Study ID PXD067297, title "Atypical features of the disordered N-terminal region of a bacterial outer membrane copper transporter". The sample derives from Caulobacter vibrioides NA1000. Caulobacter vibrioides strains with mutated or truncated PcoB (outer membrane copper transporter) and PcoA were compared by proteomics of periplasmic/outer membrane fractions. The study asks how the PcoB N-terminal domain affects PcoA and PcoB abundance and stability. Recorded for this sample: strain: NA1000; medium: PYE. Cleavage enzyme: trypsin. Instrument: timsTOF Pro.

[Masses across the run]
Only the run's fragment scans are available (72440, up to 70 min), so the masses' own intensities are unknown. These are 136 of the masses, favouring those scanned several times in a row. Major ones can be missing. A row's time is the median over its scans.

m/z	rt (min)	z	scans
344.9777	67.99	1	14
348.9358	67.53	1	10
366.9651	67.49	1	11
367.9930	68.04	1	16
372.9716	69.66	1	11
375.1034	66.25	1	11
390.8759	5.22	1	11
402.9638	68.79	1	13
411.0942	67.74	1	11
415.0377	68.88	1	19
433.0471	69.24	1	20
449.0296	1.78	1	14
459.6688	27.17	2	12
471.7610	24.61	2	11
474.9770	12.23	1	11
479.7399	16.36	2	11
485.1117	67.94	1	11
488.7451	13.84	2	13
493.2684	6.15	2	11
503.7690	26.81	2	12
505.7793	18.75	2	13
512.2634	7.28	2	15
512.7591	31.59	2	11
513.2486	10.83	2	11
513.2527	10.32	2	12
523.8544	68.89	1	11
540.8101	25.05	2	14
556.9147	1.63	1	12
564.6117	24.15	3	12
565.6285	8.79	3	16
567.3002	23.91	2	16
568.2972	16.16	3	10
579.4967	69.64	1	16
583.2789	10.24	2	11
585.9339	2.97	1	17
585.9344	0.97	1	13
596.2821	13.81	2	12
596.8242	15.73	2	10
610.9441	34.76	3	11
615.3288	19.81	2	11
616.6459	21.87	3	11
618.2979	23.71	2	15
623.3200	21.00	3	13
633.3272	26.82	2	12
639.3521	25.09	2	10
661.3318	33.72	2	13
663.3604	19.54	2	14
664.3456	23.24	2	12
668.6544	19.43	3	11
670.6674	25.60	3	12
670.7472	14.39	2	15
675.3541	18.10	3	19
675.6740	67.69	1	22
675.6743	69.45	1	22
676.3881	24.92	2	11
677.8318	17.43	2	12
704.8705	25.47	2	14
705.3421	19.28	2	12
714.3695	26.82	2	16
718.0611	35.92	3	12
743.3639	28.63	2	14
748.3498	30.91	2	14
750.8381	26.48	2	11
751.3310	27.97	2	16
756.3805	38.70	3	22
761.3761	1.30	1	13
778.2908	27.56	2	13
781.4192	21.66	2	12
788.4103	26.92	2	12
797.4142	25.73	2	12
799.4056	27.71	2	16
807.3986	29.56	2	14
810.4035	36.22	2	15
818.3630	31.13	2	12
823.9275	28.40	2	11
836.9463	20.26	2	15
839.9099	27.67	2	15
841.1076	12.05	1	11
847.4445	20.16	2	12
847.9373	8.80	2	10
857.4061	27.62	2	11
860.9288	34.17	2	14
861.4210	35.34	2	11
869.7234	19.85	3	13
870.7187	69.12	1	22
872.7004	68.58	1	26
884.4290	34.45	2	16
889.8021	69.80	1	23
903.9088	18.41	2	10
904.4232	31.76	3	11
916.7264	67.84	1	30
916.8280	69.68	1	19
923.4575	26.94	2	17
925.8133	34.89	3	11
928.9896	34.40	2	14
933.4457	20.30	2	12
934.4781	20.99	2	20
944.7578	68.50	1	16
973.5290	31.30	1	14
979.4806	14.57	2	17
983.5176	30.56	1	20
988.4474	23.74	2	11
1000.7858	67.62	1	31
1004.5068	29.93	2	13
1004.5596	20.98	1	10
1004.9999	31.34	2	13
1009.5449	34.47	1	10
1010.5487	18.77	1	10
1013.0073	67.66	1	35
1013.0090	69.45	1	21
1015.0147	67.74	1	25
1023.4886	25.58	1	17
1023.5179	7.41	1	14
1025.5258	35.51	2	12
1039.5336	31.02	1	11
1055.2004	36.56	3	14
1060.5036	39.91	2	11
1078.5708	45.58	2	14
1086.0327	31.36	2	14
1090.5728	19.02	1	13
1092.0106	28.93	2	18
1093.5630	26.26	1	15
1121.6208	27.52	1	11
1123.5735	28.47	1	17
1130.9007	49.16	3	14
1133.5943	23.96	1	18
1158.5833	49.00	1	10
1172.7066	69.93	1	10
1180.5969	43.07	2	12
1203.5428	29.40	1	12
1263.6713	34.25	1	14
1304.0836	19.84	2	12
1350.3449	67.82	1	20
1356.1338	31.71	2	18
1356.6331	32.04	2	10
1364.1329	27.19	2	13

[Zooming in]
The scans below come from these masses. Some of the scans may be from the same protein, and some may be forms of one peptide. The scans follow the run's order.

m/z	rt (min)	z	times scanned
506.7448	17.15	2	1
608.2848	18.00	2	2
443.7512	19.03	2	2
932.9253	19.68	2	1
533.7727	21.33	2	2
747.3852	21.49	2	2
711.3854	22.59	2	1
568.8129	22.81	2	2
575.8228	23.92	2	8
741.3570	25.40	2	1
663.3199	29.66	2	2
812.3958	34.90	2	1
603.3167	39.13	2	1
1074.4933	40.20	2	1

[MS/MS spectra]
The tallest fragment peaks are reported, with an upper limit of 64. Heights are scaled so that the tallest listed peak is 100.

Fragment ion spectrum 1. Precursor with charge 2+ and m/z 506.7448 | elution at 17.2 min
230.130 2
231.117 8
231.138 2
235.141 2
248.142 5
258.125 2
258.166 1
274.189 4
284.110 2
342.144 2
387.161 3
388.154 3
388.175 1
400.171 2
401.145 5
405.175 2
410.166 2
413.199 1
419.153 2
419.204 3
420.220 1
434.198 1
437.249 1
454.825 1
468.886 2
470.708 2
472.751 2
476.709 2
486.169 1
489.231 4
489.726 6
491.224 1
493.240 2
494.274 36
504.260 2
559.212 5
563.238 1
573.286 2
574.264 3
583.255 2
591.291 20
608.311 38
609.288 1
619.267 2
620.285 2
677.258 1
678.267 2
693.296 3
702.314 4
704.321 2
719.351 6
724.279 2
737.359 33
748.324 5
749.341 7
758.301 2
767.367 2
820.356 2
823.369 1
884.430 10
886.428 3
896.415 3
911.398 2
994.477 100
Assignment: QFENGYVR
Reliability: very strong
Peak labels:
230.130 2 ?
231.117 8 ?
231.138 2 ?
235.141 2 ?
248.142 5 a2
258.125 2 b2-H2O
258.166 1 ?
274.189 4 y2
284.110 2 ?
342.144 2 ?
387.161 3 b3-H2O
388.154 3 b3-NH3
388.175 1 ?
400.171 2 ?
401.145 5 ?
405.175 2 b3
410.166 2 ?
413.199 1 ?
419.153 2 ?
419.204 3 ?
420.220 1 y3-NH3
434.198 1 y7-NH3(2+)
437.249 1 y3
454.825 1 ?
468.886 2 ?
470.708 2 ?
472.751 2 ?
476.709 2 ?
486.169 1 ?
489.231 4 ?
489.726 6 ?
491.224 1 ?
493.240 2 ?
494.274 36 y4
504.260 2 ?
559.212 5 b5-NH3
563.238 1 ?
573.286 2 ?
574.264 3 ?
583.255 2 ?
591.291 20 y5-NH3
608.311 38 y5
609.288 1 ?
619.267 2 ?
620.285 2 ?
677.258 1 ?
678.267 2 ?
693.296 3 ?
702.314 4 ?
704.321 2 ?
719.351 6 y6-H2O
724.279 2 ?
737.359 33 y6
748.324 5 ?
749.341 7 ?
758.301 2 ?
767.367 2 ?
820.356 2 b7-H2O
823.369 1 ?
884.430 10 y7
886.428 3 ?
896.415 3 ?
911.398 2 ?
994.477 100 ?

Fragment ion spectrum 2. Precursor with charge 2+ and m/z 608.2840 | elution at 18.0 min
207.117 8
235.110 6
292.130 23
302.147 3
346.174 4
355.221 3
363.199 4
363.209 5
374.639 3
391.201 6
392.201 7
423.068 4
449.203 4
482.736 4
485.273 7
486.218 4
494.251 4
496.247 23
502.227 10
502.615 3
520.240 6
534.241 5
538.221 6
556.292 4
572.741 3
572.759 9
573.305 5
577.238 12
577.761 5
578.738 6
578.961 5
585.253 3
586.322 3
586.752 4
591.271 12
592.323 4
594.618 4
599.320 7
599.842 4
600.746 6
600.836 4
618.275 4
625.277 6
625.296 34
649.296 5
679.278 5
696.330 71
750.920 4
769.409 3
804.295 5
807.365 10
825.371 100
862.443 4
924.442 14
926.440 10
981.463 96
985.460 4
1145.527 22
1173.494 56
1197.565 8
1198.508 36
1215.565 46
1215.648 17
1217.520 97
Assignment: AYGVEAEGTYR
Reliability: very strong
Peak labels:
207.117 8 a2
235.110 6 b2
292.130 23 b3
302.147 3 ?
346.174 4 ?
355.221 3 ?
363.199 4 ?
363.209 5 ?
374.639 3 ?
391.201 6 b4
392.201 7 ?
423.068 4 ?
449.203 4 int. YGVE
482.736 4 ?
485.273 7 ?
486.218 4 ?
494.251 4 ?
496.247 23 y4
502.227 10 b5-H2O
502.615 3 ?
520.240 6 b5
534.241 5 ?
538.221 6 ?
556.292 4 ?
572.741 3 ?
572.759 9 y10(2+)
573.305 5 ?
577.238 12 ?
577.761 5 ?
578.738 6 ?
578.961 5 ?
585.253 3 ?
586.322 3 ?
586.752 4 ?
591.271 12 b6
592.323 4 ?
594.618 4 ?
599.320 7 ?
599.842 4 ?
600.746 6 ?
600.836 4 ?
618.275 4 ?
625.277 6 ?
625.296 34 y5
649.296 5 ?
679.278 5 ?
696.330 71 y6
750.920 4 ?
769.409 3 ?
804.295 5 ?
807.365 10 y7-H2O
825.371 100 y7
862.443 4 ?
924.442 14 y8
926.440 10 ?
981.463 96 y9
985.460 4 ?
1145.527 22 ?
1173.494 56 ?
1197.565 8 ?
1198.508 36 ?
1215.565 46 prec
1215.648 17 ?
1217.520 97 ?

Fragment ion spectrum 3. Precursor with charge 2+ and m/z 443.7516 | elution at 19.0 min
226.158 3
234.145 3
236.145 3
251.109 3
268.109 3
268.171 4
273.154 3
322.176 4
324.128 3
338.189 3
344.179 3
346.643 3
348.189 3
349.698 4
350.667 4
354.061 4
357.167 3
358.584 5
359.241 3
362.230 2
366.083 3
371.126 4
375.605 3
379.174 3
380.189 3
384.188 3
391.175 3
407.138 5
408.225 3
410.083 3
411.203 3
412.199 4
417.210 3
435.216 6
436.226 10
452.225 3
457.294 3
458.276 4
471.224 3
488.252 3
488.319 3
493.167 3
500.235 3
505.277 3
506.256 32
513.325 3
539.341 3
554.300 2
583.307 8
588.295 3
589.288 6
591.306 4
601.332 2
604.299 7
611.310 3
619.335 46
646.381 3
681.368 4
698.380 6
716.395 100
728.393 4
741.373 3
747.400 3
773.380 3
Assignment: GLPLASGGSK
Reliability: very strong
Peak labels:
226.158 3 ?
234.145 3 y2
236.145 3 ?
251.109 3 ?
268.109 3 ?
268.171 4 b3
273.154 3 y3-H2O
322.176 4 ?
324.128 3 ?
338.189 3 ?
344.179 3 ?
346.643 3 ?
348.189 3 y4
349.698 4 y8-H2O(2+)
350.667 4 ?
354.061 4 ?
357.167 3 ?
358.584 5 ?
359.241 3 ?
362.230 2 ?
366.083 3 ?
371.126 4 ?
375.605 3 ?
379.174 3 ?
380.189 3 ?
384.188 3 ?
391.175 3 ?
407.138 5 ?
408.225 3 ?
410.083 3 ?
411.203 3 ?
412.199 4 ?
417.210 3 y5-H2O
435.216 6 y5
436.226 10 ?
452.225 3 ?
457.294 3 ?
458.276 4 ?
471.224 3 ?
488.252 3 y6-H2O
488.319 3 ?
493.167 3 ?
500.235 3 ?
505.277 3 ?
506.256 32 y6
513.325 3 ?
539.341 3 ?
554.300 2 ?
583.307 8 ?
588.295 3 ?
589.288 6 ?
591.306 4 ?
601.332 2 y7-H2O
604.299 7 ?
611.310 3 ?
619.335 46 y7
646.381 3 ?
681.368 4 ?
698.380 6 y8-H2O
716.395 100 y8
728.393 4 ?
741.373 3 ?
747.400 3 ?
773.380 3 ?

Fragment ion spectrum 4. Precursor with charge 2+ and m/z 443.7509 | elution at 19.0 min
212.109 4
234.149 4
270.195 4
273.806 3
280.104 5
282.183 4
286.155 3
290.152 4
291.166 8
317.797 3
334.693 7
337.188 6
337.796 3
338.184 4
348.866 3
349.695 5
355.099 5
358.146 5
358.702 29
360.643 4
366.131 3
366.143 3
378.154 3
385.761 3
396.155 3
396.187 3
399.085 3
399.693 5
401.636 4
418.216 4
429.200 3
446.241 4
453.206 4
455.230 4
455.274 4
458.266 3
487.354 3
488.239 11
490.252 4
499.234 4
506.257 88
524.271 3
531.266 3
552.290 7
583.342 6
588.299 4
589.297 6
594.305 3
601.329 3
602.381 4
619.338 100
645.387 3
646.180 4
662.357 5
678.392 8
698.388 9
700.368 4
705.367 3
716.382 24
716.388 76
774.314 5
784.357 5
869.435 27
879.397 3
Same precursor as scan 3 and at about the same time. Recurring here: that scan's y2, y6, y7 and y8.
Assignment: GLPLASGGSK
Reliability: strong
Peak labels:
212.109 4 ?
234.149 4 y2
270.195 4 ?
273.806 3 ?
280.104 5 ?
282.183 4 int. PLA
286.155 3 ?
290.152 4 ?
291.166 8 y3
317.797 3 ?
334.693 7 ?
337.188 6 ?
337.796 3 ?
338.184 4 ?
348.866 3 ?
349.695 5 y8-H2O(2+)
355.099 5 ?
358.146 5 ?
358.702 29 y8(2+)
360.643 4 ?
366.131 3 ?
366.143 3 ?
378.154 3 ?
385.761 3 ?
396.155 3 ?
396.187 3 ?
399.085 3 ?
399.693 5 ?
401.636 4 ?
418.216 4 ?
429.200 3 ?
446.241 4 ?
453.206 4 ?
455.230 4 ?
455.274 4 ?
458.266 3 ?
487.354 3 ?
488.239 11 y6-H2O
490.252 4 ?
499.234 4 ?
506.257 88 y6
524.271 3 ?
531.266 3 ?
552.290 7 ?
583.342 6 ?
588.299 4 ?
589.297 6 ?
594.305 3 ?
601.329 3 y7-H2O
602.381 4 ?
619.338 100 y7
645.387 3 ?
646.180 4 ?
662.357 5 ?
678.392 8 ?
698.388 9 y8-H2O
700.368 4 ?
705.367 3 ?
716.382 24 ?
716.388 76 y8
774.314 5 ?
784.357 5 ?
869.435 27 ?
879.397 3 ?

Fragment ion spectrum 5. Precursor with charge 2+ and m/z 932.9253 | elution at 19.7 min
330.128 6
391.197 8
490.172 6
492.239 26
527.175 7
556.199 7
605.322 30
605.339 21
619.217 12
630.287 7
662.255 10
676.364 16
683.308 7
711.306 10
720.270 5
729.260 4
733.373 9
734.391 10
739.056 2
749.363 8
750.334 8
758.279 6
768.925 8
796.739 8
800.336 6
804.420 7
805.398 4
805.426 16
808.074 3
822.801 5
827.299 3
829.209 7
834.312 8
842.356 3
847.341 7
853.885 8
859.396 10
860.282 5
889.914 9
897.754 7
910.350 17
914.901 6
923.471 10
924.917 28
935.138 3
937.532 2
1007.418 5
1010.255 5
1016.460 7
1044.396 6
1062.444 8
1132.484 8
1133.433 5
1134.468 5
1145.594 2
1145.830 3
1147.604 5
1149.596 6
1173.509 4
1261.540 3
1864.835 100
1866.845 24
Assignment: SADTEDTNVQAGAITTDR
Reliability: very strong
Peak labels:
330.128 6 ?
391.197 8 y3
490.172 6 ?
492.239 26 y4
527.175 7 ?
556.199 7 ?
605.322 30 y5
605.339 21 ?
619.217 12 b6
630.287 7 ?
662.255 10 ?
676.364 16 y6
683.308 7 ?
711.306 10 ?
720.270 5 b7
729.260 4 ?
733.373 9 y7
734.391 10 ?
739.056 2 ?
749.363 8 ?
750.334 8 ?
758.279 6 ?
768.925 8 ?
796.739 8 ?
800.336 6 ?
804.420 7 y8
805.398 4 ?
805.426 16 ?
808.074 3 ?
822.801 5 ?
827.299 3 ?
829.209 7 ?
834.312 8 b8
842.356 3 ?
847.341 7 ?
853.885 8 y16(2+)
859.396 10 ?
860.282 5 ?
889.914 9 ?
897.754 7 ?
910.350 17 ?
914.901 6 ?
923.471 10 ?
924.917 28 ?
935.138 3 ?
937.532 2 ?
1007.418 5 ?
1010.255 5 ?
1016.460 7 ?
1044.396 6 b10-NH3
1062.444 8 ?
1132.484 8 b11
1133.433 5 ?
1134.468 5 ?
1145.594 2 y11
1145.830 3 ?
1147.604 5 ?
1149.596 6 ?
1173.509 4 ?
1261.540 3 ?
1864.835 100 ?
1866.845 24 ?

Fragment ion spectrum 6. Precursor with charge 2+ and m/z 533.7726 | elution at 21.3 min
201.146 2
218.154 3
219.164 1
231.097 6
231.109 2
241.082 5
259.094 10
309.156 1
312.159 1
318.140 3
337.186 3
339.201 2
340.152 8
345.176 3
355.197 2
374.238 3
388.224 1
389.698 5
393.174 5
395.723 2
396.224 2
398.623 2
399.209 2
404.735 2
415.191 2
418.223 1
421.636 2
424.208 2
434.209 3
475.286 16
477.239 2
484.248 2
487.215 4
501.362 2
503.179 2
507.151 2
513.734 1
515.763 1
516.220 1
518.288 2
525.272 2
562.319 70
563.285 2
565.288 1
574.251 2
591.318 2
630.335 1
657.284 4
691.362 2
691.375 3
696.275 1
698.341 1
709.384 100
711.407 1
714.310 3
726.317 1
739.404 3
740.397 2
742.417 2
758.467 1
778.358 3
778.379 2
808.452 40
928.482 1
Assignment: EEVFSTGVAK
Reliability: very strong
Peak labels:
201.146 2 ?
218.154 3 y2
219.164 1 ?
231.097 6 a2
231.109 2 ?
241.082 5 b2-H2O
259.094 10 b2
309.156 1 ?
312.159 1 ?
318.140 3 ?
337.186 3 ?
339.201 2 ?
340.152 8 b3-H2O
345.176 3 int. STGV
355.197 2 y7(2+)
374.238 3 y4
388.224 1 ?
389.698 5 ?
393.174 5 int. FSTG
395.723 2 y8-H2O(2+)
396.224 2 y8-NH3(2+)
398.623 2 ?
399.209 2 ?
404.735 2 y8(2+)
415.191 2 ?
418.223 1 ?
421.636 2 ?
424.208 2 ?
434.209 3 ?
475.286 16 y5
477.239 2 ?
484.248 2 ?
487.215 4 b4-H2O
501.362 2 ?
503.179 2 ?
507.151 2 ?
513.734 1 ?
515.763 1 ?
516.220 1 ?
518.288 2 ?
525.272 2 ?
562.319 70 y6
563.285 2 ?
565.288 1 ?
574.251 2 b5-H2O
591.318 2 ?
630.335 1 ?
657.284 4 ?
691.362 2 ?
691.375 3 y7-H2O
696.275 1 ?
698.341 1 ?
709.384 100 y7
711.407 1 ?
714.310 3 ?
726.317 1 ?
739.404 3 ?
740.397 2 ?
742.417 2 ?
758.467 1 ?
778.358 3 ?
778.379 2 ?
808.452 40 y8
928.482 1 ?

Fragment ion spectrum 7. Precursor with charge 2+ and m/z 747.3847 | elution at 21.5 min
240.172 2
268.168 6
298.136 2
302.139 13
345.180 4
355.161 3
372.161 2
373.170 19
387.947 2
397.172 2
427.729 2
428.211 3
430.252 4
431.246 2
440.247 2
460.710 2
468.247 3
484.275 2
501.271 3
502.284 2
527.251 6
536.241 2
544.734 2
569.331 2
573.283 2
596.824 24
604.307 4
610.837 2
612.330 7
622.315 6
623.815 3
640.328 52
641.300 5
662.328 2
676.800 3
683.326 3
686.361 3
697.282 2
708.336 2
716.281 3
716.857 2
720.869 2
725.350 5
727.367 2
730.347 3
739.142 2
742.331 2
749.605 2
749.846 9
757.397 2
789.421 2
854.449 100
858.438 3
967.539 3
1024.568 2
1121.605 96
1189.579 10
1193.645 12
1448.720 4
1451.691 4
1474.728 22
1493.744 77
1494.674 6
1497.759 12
Assignment: TAEAPGIPAANAPASR
Reliability: very strong
Peak labels:
240.172 2 ?
268.168 6 int. PGI
298.136 2 ?
302.139 13 b3
345.180 4 a4
355.161 3 b4-H2O
372.161 2 ?
373.170 19 b4
387.947 2 ?
397.172 2 ?
427.729 2 y9(2+)
428.211 3 ?
430.252 4 ?
431.246 2 ?
440.247 2 ?
460.710 2 ?
468.247 3 ?
484.275 2 y10(2+)
501.271 3 y5
502.284 2 ?
527.251 6 b6
536.241 2 ?
544.734 2 ?
569.331 2 ?
573.283 2 ?
596.824 24 y13(2+)
604.307 4 ?
610.837 2 ?
612.330 7 ?
622.315 6 b7-H2O
623.815 3 ?
640.328 52 b7
641.300 5 ?
662.328 2 ?
676.800 3 ?
683.326 3 ?
686.361 3 y7
697.282 2 ?
708.336 2 ?
716.281 3 ?
716.857 2 ?
720.869 2 ?
725.350 5 ?
727.367 2 ?
730.347 3 ?
739.142 2 ?
742.331 2 ?
749.605 2 ?
749.846 9 ?
757.397 2 y8
789.421 2 ?
854.449 100 y9
858.438 3 ?
967.539 3 y10
1024.568 2 y11
1121.605 96 y12
1189.579 10 ?
1193.645 12 ?
1448.720 4 ?
1451.691 4 ?
1474.728 22 ?
1493.744 77 ?
1494.674 6 ?
1497.759 12 ?

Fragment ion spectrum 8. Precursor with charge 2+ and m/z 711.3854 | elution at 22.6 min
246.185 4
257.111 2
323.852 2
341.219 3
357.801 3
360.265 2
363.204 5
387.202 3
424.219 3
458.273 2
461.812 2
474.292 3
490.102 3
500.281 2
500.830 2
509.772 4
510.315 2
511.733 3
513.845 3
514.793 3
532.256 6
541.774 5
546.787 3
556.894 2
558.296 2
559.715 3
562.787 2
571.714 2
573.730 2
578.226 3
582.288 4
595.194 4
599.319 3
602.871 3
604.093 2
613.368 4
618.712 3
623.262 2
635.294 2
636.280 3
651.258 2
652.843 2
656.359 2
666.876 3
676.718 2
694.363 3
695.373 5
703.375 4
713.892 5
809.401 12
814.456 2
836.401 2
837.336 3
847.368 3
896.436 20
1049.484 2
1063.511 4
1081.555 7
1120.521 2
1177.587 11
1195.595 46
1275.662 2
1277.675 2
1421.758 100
Assignment: LINK[Carbamidomethyl]SDGYDIVK
Reliability: strong
Peak labels:
246.185 4 y2
257.111 2 ?
323.852 2 ?
341.219 3 b3
357.801 3 ?
360.265 2 ?
363.204 5 ?
387.202 3 int. NK[Carbamidomethyl]S
424.219 3 ?
458.273 2 ?
461.812 2 ?
474.292 3 y4
490.102 3 ?
500.281 2 int. INK[Carbamidomethyl]S
500.830 2 ?
509.772 4 ?
510.315 2 ?
511.733 3 ?
513.845 3 ?
514.793 3 ?
532.256 6 b9(2+)
541.774 5 ?
546.787 3 ?
556.894 2 ?
558.296 2 ?
559.715 3 ?
562.787 2 ?
571.714 2 ?
573.730 2 ?
578.226 3 ?
582.288 4 ?
595.194 4 ?
599.319 3 ?
602.871 3 ?
604.093 2 ?
613.368 4 b5
618.712 3 ?
623.262 2 ?
635.294 2 ?
636.280 3 ?
651.258 2 ?
652.843 2 ?
656.359 2 ?
666.876 3 ?
676.718 2 ?
694.363 3 ?
695.373 5 ?
703.375 4 ?
713.892 5 ?
809.401 12 y7
814.456 2 ?
836.401 2 ?
837.336 3 ?
847.368 3 ?
896.436 20 y8
1049.484 2 ?
1063.511 4 b9
1081.555 7 y9
1120.521 2 ?
1177.587 11 y10-H2O
1195.595 46 y10
1275.662 2 b11
1277.675 2 ?
1421.758 100 prec

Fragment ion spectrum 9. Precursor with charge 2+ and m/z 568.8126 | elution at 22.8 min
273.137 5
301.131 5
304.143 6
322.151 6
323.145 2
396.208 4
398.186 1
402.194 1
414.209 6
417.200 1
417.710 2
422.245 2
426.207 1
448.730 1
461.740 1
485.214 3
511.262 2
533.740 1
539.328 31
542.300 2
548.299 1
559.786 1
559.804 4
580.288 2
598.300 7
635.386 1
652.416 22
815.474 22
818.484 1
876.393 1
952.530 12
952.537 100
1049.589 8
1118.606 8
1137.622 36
Assignment: SPHYLPGPIR
Reliability: very strong
Peak labels:
273.137 5 ?
301.131 5 int. HY
304.143 6 b3-H2O
322.151 6 b3
323.145 2 ?
396.208 4 ?
398.186 1 ?
402.194 1 ?
414.209 6 ?
417.200 1 ?
417.710 2 ?
422.245 2 ?
426.207 1 ?
448.730 1 ?
461.740 1 ?
485.214 3 b4
511.262 2 int. PHYL
533.740 1 ?
539.328 31 y5
542.300 2 ?
548.299 1 ?
559.786 1 ?
559.804 4 prec-H2O(2+)
580.288 2 b5-H2O
598.300 7 b5
635.386 1 y6-NH3
652.416 22 y6
815.474 22 y7
818.484 1 ?
876.393 1 ?
952.530 12 ?
952.537 100 y8
1049.589 8 y9
1118.606 8 ?
1137.622 36 ?

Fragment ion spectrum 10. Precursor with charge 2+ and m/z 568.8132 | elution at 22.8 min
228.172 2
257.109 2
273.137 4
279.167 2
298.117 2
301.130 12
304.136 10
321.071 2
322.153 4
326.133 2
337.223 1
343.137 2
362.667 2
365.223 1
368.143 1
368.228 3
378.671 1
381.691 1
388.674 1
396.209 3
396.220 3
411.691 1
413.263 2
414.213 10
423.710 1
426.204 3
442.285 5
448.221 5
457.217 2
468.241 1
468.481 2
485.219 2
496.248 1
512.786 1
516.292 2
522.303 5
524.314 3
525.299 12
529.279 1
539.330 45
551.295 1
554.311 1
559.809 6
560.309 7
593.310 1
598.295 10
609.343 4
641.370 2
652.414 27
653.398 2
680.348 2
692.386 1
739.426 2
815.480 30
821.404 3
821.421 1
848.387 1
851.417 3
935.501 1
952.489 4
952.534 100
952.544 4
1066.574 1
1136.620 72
The same precursor as scan 9 and at about the same time. Recurring here: scan 9's b3, b4, b5, y5, y6, y7 and y8.
Assignment: SPHYLPGPIR
Reliability: very strong
Peak labels:
228.172 2 ?
257.109 2 ?
273.137 4 int. HY-CO
279.167 2 ?
298.117 2 ?
301.130 12 int. HY
304.136 10 b3-H2O
321.071 2 ?
322.153 4 b3
326.133 2 ?
337.223 1 ?
343.137 2 ?
362.667 2 ?
365.223 1 ?
368.143 1 ?
368.228 3 y3-NH3
378.671 1 ?
381.691 1 ?
388.674 1 ?
396.209 3 ?
396.220 3 ?
411.691 1 ?
413.263 2 ?
414.213 10 int. HYL
423.710 1 ?
426.204 3 ?
442.285 5 y4
448.221 5 ?
457.217 2 a4
468.241 1 ?
468.481 2 ?
485.219 2 b4
496.248 1 ?
512.786 1 ?
516.292 2 ?
522.303 5 y5-NH3
524.314 3 ?
525.299 12 y9(2+)
529.279 1 ?
539.330 45 y5
551.295 1 ?
554.311 1 ?
559.809 6 prec-H2O(2+)
560.309 7 prec-NH3(2+)
593.310 1 ?
598.295 10 b5
609.343 4 ?
641.370 2 ?
652.414 27 y6
653.398 2 ?
680.348 2 ?
692.386 1 ?
739.426 2 ?
815.480 30 y7
821.404 3 ?
821.421 1 ?
848.387 1 ?
851.417 3 ?
935.501 1 y8-NH3
952.489 4 ?
952.534 100 y8
952.544 4 ?
1066.574 1 ?
1136.620 72 prec

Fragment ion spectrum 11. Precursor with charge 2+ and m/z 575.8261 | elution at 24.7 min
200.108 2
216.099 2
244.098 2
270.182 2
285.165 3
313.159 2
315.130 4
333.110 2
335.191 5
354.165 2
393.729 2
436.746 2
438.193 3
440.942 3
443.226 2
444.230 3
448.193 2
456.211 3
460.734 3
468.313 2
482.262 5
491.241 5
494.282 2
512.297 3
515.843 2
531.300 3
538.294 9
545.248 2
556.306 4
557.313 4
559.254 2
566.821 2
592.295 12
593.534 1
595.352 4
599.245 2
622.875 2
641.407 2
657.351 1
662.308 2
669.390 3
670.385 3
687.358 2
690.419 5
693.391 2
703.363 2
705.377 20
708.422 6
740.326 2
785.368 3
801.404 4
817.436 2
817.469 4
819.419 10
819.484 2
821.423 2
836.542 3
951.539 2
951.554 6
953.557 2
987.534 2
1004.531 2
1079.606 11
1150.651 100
Assignment: AGADKLLFSTK
Reliability: very strong
Peak labels:
200.108 2 ?
216.099 2 ?
244.098 2 ?
270.182 2 ?
285.165 3 ?
313.159 2 ?
315.130 4 b4
333.110 2 ?
335.191 5 y3
354.165 2 ?
393.729 2 ?
436.746 2 ?
438.193 3 ?
440.942 3 ?
443.226 2 b5
444.230 3 ?
448.193 2 ?
456.211 3 ?
460.734 3 ?
468.313 2 ?
482.262 5 y4
491.241 5 ?
494.282 2 ?
512.297 3 ?
515.843 2 ?
531.300 3 y10-H2O(2+)
538.294 9 b6-H2O
545.248 2 ?
556.306 4 b6
557.313 4 ?
559.254 2 ?
566.821 2 prec-H2O(2+)
592.295 12 ?
593.534 1 ?
595.352 4 y5
599.245 2 ?
622.875 2 ?
641.407 2 ?
657.351 1 ?
662.308 2 ?
669.390 3 b7
670.385 3 ?
687.358 2 ?
690.419 5 y6-H2O
693.391 2 ?
703.363 2 ?
705.377 20 ?
708.422 6 y6
740.326 2 ?
785.368 3 ?
801.404 4 ?
817.436 2 ?
817.469 4 ?
819.419 10 ?
819.484 2 y7-NH3
821.423 2 ?
836.542 3 ?
951.539 2 ?
951.554 6 y8
953.557 2 ?
987.534 2 b10-NH3
1004.531 2 b10
1079.606 11 y10
1150.651 100 prec

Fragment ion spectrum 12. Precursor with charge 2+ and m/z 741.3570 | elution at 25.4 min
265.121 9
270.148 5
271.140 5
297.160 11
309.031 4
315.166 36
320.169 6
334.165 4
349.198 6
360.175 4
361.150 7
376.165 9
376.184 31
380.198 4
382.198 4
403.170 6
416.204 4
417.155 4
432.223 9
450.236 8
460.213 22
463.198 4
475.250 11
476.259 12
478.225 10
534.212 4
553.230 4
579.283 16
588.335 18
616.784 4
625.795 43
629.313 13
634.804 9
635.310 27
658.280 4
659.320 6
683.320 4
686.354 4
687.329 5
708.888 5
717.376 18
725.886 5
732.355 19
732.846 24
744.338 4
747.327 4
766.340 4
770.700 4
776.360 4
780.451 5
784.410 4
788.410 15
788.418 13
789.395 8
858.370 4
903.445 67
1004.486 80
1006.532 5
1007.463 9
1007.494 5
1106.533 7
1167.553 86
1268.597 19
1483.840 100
Assignment: GGVTYTDAELVNDK
Reliability: very strong
Peak labels:
265.121 9 ?
270.148 5 ?
271.140 5 ?
297.160 11 b4-H2O
309.031 4 ?
315.166 36 b4
320.169 6 ?
334.165 4 ?
349.198 6 ?
360.175 4 ?
361.150 7 ?
376.165 9 ?
376.184 31 y3
380.198 4 ?
382.198 4 ?
403.170 6 ?
416.204 4 ?
417.155 4 ?
432.223 9 ?
450.236 8 a5
460.213 22 b5-H2O
463.198 4 ?
475.250 11 y4
476.259 12 ?
478.225 10 b5
534.212 4 ?
553.230 4 ?
579.283 16 b6
588.335 18 y5
616.784 4 ?
625.795 43 y11-H2O(2+)
629.313 13 ?
634.804 9 y11(2+)
635.310 27 ?
658.280 4 ?
659.320 6 ?
683.320 4 ?
686.354 4 ?
687.329 5 ?
708.888 5 ?
717.376 18 y6
725.886 5 ?
732.355 19 prec-H2O(2+)
732.846 24 prec-NH3(2+)
744.338 4 ?
747.327 4 b8-H2O
766.340 4 ?
770.700 4 ?
776.360 4 ?
780.451 5 ?
784.410 4 ?
788.410 15 ?
788.418 13 y7
789.395 8 ?
858.370 4 ?
903.445 67 y8
1004.486 80 y9
1006.532 5 ?
1007.463 9 b10
1007.494 5 ?
1106.533 7 b11
1167.553 86 y10
1268.597 19 y11
1483.840 100 ?

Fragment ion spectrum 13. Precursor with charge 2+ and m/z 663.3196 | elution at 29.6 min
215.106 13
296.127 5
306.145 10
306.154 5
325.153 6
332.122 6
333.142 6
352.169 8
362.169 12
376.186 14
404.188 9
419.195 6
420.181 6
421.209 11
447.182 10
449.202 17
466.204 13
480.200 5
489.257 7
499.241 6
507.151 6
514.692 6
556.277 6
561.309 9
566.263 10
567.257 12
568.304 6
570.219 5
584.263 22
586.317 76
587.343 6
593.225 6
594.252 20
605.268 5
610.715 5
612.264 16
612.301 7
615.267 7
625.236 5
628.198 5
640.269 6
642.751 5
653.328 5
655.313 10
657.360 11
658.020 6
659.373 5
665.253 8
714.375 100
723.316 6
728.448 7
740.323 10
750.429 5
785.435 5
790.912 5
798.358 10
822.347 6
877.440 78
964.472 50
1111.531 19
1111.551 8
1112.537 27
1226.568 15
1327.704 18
Assignment: VDFSYGAPINDK
Reliability: very strong
Peak labels:
215.106 13 b2
296.127 5 ?
306.145 10 ?
306.154 5 ?
325.153 6 ?
332.122 6 ?
333.142 6 ?
352.169 8 ?
362.169 12 b3
376.186 14 y3
404.188 9 ?
419.195 6 ?
420.181 6 ?
421.209 11 a4
447.182 10 ?
449.202 17 b4
466.204 13 ?
480.200 5 ?
489.257 7 y4
499.241 6 ?
507.151 6 ?
514.692 6 ?
556.277 6 y10(2+)
561.309 9 ?
566.263 10 ?
567.257 12 ?
568.304 6 y5-H2O
570.219 5 ?
584.263 22 ?
586.317 76 y5
587.343 6 ?
593.225 6 ?
594.252 20 b5-H2O
605.268 5 y11-NH3(2+)
610.715 5 ?
612.264 16 b5
612.301 7 ?
615.267 7 ?
625.236 5 ?
628.198 5 ?
640.269 6 ?
642.751 5 ?
653.328 5 ?
655.313 10 ?
657.360 11 y6
658.020 6 ?
659.373 5 ?
665.253 8 ?
714.375 100 y7
723.316 6 ?
728.448 7 ?
740.323 10 b7
750.429 5 ?
785.435 5 ?
790.912 5 ?
798.358 10 ?
822.347 6 ?
877.440 78 y8
964.472 50 y9
1111.531 19 ?
1111.551 8 y10
1112.537 27 ?
1226.568 15 y11
1327.704 18 ?

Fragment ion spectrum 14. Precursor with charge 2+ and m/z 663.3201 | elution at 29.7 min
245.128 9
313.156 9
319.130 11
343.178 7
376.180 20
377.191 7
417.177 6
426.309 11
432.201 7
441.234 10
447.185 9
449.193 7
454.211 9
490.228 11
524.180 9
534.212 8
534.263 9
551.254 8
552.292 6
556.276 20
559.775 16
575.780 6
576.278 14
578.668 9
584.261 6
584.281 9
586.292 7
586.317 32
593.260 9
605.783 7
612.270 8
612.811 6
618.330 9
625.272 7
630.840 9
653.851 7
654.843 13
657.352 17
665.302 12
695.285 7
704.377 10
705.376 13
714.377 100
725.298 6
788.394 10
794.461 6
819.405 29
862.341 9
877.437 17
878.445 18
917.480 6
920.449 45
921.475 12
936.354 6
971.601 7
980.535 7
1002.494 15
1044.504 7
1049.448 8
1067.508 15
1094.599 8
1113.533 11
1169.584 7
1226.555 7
The same precursor as scan 13 and at about the same time. The peaks in common include scan 13's b5, y3, y5, y6, y7, y8, y10(2+) and y11.
Assignment: VDFSYGAPINDK
Reliability: very strong
Peak labels:
245.128 9 ?
313.156 9 ?
319.130 11 ?
343.178 7 ?
376.180 20 y3
377.191 7 ?
417.177 6 ?
426.309 11 ?
432.201 7 ?
441.234 10 ?
447.185 9 ?
449.193 7 b4
454.211 9 ?
490.228 11 ?
524.180 9 ?
534.212 8 ?
534.263 9 ?
551.254 8 ?
552.292 6 ?
556.276 20 y10(2+)
559.775 16 ?
575.780 6 ?
576.278 14 ?
578.668 9 ?
584.261 6 ?
584.281 9 ?
586.292 7 ?
586.317 32 y5
593.260 9 ?
605.783 7 ?
612.270 8 b5
612.811 6 ?
618.330 9 ?
625.272 7 ?
630.840 9 ?
653.851 7 ?
654.843 13 ?
657.352 17 y6
665.302 12 ?
695.285 7 ?
704.377 10 ?
705.376 13 ?
714.377 100 y7
725.298 6 ?
788.394 10 ?
794.461 6 ?
819.405 29 ?
862.341 9 ?
877.437 17 y8
878.445 18 y8+i
917.480 6 ?
920.449 45 ?
921.475 12 ?
936.354 6 ?
971.601 7 ?
980.535 7 ?
1002.494 15 ?
1044.504 7 ?
1049.448 8 ?
1067.508 15 ?
1094.599 8 ?
1113.533 11 ?
1169.584 7 ?
1226.555 7 y11

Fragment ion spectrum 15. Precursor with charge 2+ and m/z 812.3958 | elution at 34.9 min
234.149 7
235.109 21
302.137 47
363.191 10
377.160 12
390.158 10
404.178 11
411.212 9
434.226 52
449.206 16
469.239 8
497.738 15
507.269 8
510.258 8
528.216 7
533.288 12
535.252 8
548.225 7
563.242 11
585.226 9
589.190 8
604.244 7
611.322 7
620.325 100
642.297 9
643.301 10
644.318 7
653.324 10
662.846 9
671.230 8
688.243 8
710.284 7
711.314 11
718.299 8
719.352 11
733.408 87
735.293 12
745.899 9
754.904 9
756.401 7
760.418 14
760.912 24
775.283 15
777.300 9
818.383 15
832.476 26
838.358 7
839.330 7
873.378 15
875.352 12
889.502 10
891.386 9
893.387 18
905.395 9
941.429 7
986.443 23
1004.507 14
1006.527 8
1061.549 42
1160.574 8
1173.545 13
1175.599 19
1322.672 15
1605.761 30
Assignment: SVDFNGDGVISVAESK
Reliability: very strong
Peak labels:
234.149 7 y2
235.109 21 ?
302.137 47 b3
363.191 10 y3
377.160 12 ?
390.158 10 ?
404.178 11 ?
411.212 9 ?
434.226 52 y4
449.206 16 b4
469.239 8 ?
497.738 15 ?
507.269 8 ?
510.258 8 ?
528.216 7 ?
533.288 12 y5
535.252 8 a5
548.225 7 ?
563.242 11 b5
585.226 9 ?
589.190 8 ?
604.244 7 ?
611.322 7 ?
620.325 100 y6
642.297 9 ?
643.301 10 ?
644.318 7 ?
653.324 10 y13-NH3(2+)
662.846 9 ?
671.230 8 ?
688.243 8 ?
710.284 7 ?
711.314 11 ?
718.299 8 ?
719.352 11 y14(2+)
733.408 87 y7
735.293 12 b7
745.899 9 ?
754.904 9 ?
756.401 7 ?
760.418 14 ?
760.912 24 ?
775.283 15 b8-NH3
777.300 9 ?
818.383 15 ?
832.476 26 y8
838.358 7 ?
839.330 7 ?
873.378 15 b9-H2O
875.352 12 ?
889.502 10 y9
891.386 9 b9
893.387 18 ?
905.395 9 ?
941.429 7 ?
986.443 23 b10-H2O
1004.507 14 y10
1006.527 8 ?
1061.549 42 y11
1160.574 8 ?
1173.545 13 b12-NH3
1175.599 19 y12
1322.672 15 y13
1605.761 30 ?

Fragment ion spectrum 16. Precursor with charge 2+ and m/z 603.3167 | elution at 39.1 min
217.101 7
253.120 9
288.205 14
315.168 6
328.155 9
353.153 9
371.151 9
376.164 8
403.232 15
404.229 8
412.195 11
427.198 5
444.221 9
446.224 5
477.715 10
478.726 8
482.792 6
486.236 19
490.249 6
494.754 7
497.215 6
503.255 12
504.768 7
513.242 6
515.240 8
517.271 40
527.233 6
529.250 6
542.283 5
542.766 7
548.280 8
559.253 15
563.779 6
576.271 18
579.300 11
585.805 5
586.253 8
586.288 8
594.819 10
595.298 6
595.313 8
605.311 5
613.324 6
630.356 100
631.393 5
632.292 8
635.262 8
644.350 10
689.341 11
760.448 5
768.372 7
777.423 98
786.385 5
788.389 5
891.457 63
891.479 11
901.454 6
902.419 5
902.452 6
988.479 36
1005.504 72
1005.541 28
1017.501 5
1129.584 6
Assignment: SLNNFINDLR
Reliability: very strong
Peak labels:
217.101 7 ?
253.120 9 ?
288.205 14 y2
315.168 6 b3
328.155 9 ?
353.153 9 ?
371.151 9 ?
376.164 8 ?
403.232 15 y3
404.229 8 ?
412.195 11 ?
427.198 5 ?
444.221 9 ?
446.224 5 ?
477.715 10 ?
478.726 8 ?
482.792 6 ?
486.236 19 ?
490.249 6 ?
494.754 7 y8-NH3(2+)
497.215 6 ?
503.255 12 y8(2+)
504.768 7 ?
513.242 6 ?
515.240 8 ?
517.271 40 y4
527.233 6 ?
529.250 6 ?
542.283 5 ?
542.766 7 ?
548.280 8 a5
559.253 15 b5-NH3
563.779 6 ?
576.271 18 b5
579.300 11 ?
585.805 5 ?
586.253 8 ?
586.288 8 ?
594.819 10 ?
595.298 6 ?
595.313 8 ?
605.311 5 ?
613.324 6 y5-NH3
630.356 100 y5
631.393 5 ?
632.292 8 ?
635.262 8 ?
644.350 10 ?
689.341 11 ?
760.448 5 ?
768.372 7 ?
777.423 98 y6
786.385 5 b7-NH3
788.389 5 ?
891.457 63 ?
891.479 11 y7
901.454 6 ?
902.419 5 ?
902.452 6 ?
988.479 36 y8-NH3
1005.504 72 y8
1005.541 28 ?
1017.501 5 ?
1129.584 6 ?

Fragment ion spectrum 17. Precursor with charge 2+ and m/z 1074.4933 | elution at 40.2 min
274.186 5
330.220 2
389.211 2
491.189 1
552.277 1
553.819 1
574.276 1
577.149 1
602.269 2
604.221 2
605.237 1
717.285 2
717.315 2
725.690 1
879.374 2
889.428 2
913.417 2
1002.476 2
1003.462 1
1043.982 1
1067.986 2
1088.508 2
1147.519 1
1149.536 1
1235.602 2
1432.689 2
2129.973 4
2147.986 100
Assignment: ITGTNDDPVFSSFNTYDVR
Reliability: strong
Peak labels:
274.186 5 y2
330.220 2 ?
389.211 2 y3
491.189 1 ?
552.277 1 y4
553.819 1 ?
574.276 1 a6
577.149 1 ?
602.269 2 b6
604.221 2 ?
605.237 1 ?
717.285 2 ?
717.315 2 b7
725.690 1 ?
879.374 2 y15-H2O(2+)
889.428 2 ?
913.417 2 b9
1002.476 2 ?
1003.462 1 ?
1043.982 1 ?
1067.986 2 ?
1088.508 2 y9
1147.519 1 b11
1149.536 1 ?
1235.602 2 ?
1432.689 2 ?
2129.973 4 ?
2147.986 100 prec

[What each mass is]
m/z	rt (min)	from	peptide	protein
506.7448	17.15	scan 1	QFENGYVR	TonB-dependent receptor (A0A0H3CC95)
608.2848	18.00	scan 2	AYGVEAEGTYR	TonB-dependent receptor (A0A0H3CC95)
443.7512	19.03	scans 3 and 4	GLPLASGGSK	TonB-dependent receptor (A0A0H3CC95)
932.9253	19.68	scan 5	SADTEDTNVQAGAITTDR	TonB-dependent receptor (A0A0H3CC95)
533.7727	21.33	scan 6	EEVFSTGVAK	TonB-dependent receptor (A0A0H3CC95)
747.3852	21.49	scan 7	TAEAPGIPAANAPASR	TonB-dependent receptor (A0A0H3CC95)
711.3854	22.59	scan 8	LINK[Carbamidomethyl]SDGYDIVK	TonB-dependent receptor (A0A0H3CC95)
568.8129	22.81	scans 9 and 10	SPHYLPGPIR	TonB-dependent receptor (A0A0H3CC95)
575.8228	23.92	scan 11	AGADKLLFSTK	TonB-dependent receptor (A0A0H3CC95)
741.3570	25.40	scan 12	GGVTYTDAELVNDK	TonB-dependent receptor (A0A0H3CC95)
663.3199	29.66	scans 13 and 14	VDFSYGAPINDK	TonB-dependent receptor (A0A0H3CC95)
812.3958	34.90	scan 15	SVDFNGDGVISVAESK	TonB-dependent receptor (A0A0H3CC95)
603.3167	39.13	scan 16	SLNNFINDLR	TonB-dependent receptor (A0A0H3CC95)
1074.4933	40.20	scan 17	ITGTNDDPVFSSFNTYDVR	TonB-dependent receptor (A0A0H3CC95)

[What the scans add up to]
- Scans 1, 2, 3, 4, 5, 6, 7, 8, 9, 10, 11, 12, 13, 14, 15, 16 and 17: 14 peptides of TonB-dependent receptor (CCNA_03096, A0A0H3CC95). These scans cover residues 30-55, 109-118, 200-211, 246-253, 263-291, 415-424, 553-568, 613-623, 631-642, 663-680, 684-694 and 702-715 of its 831 residues.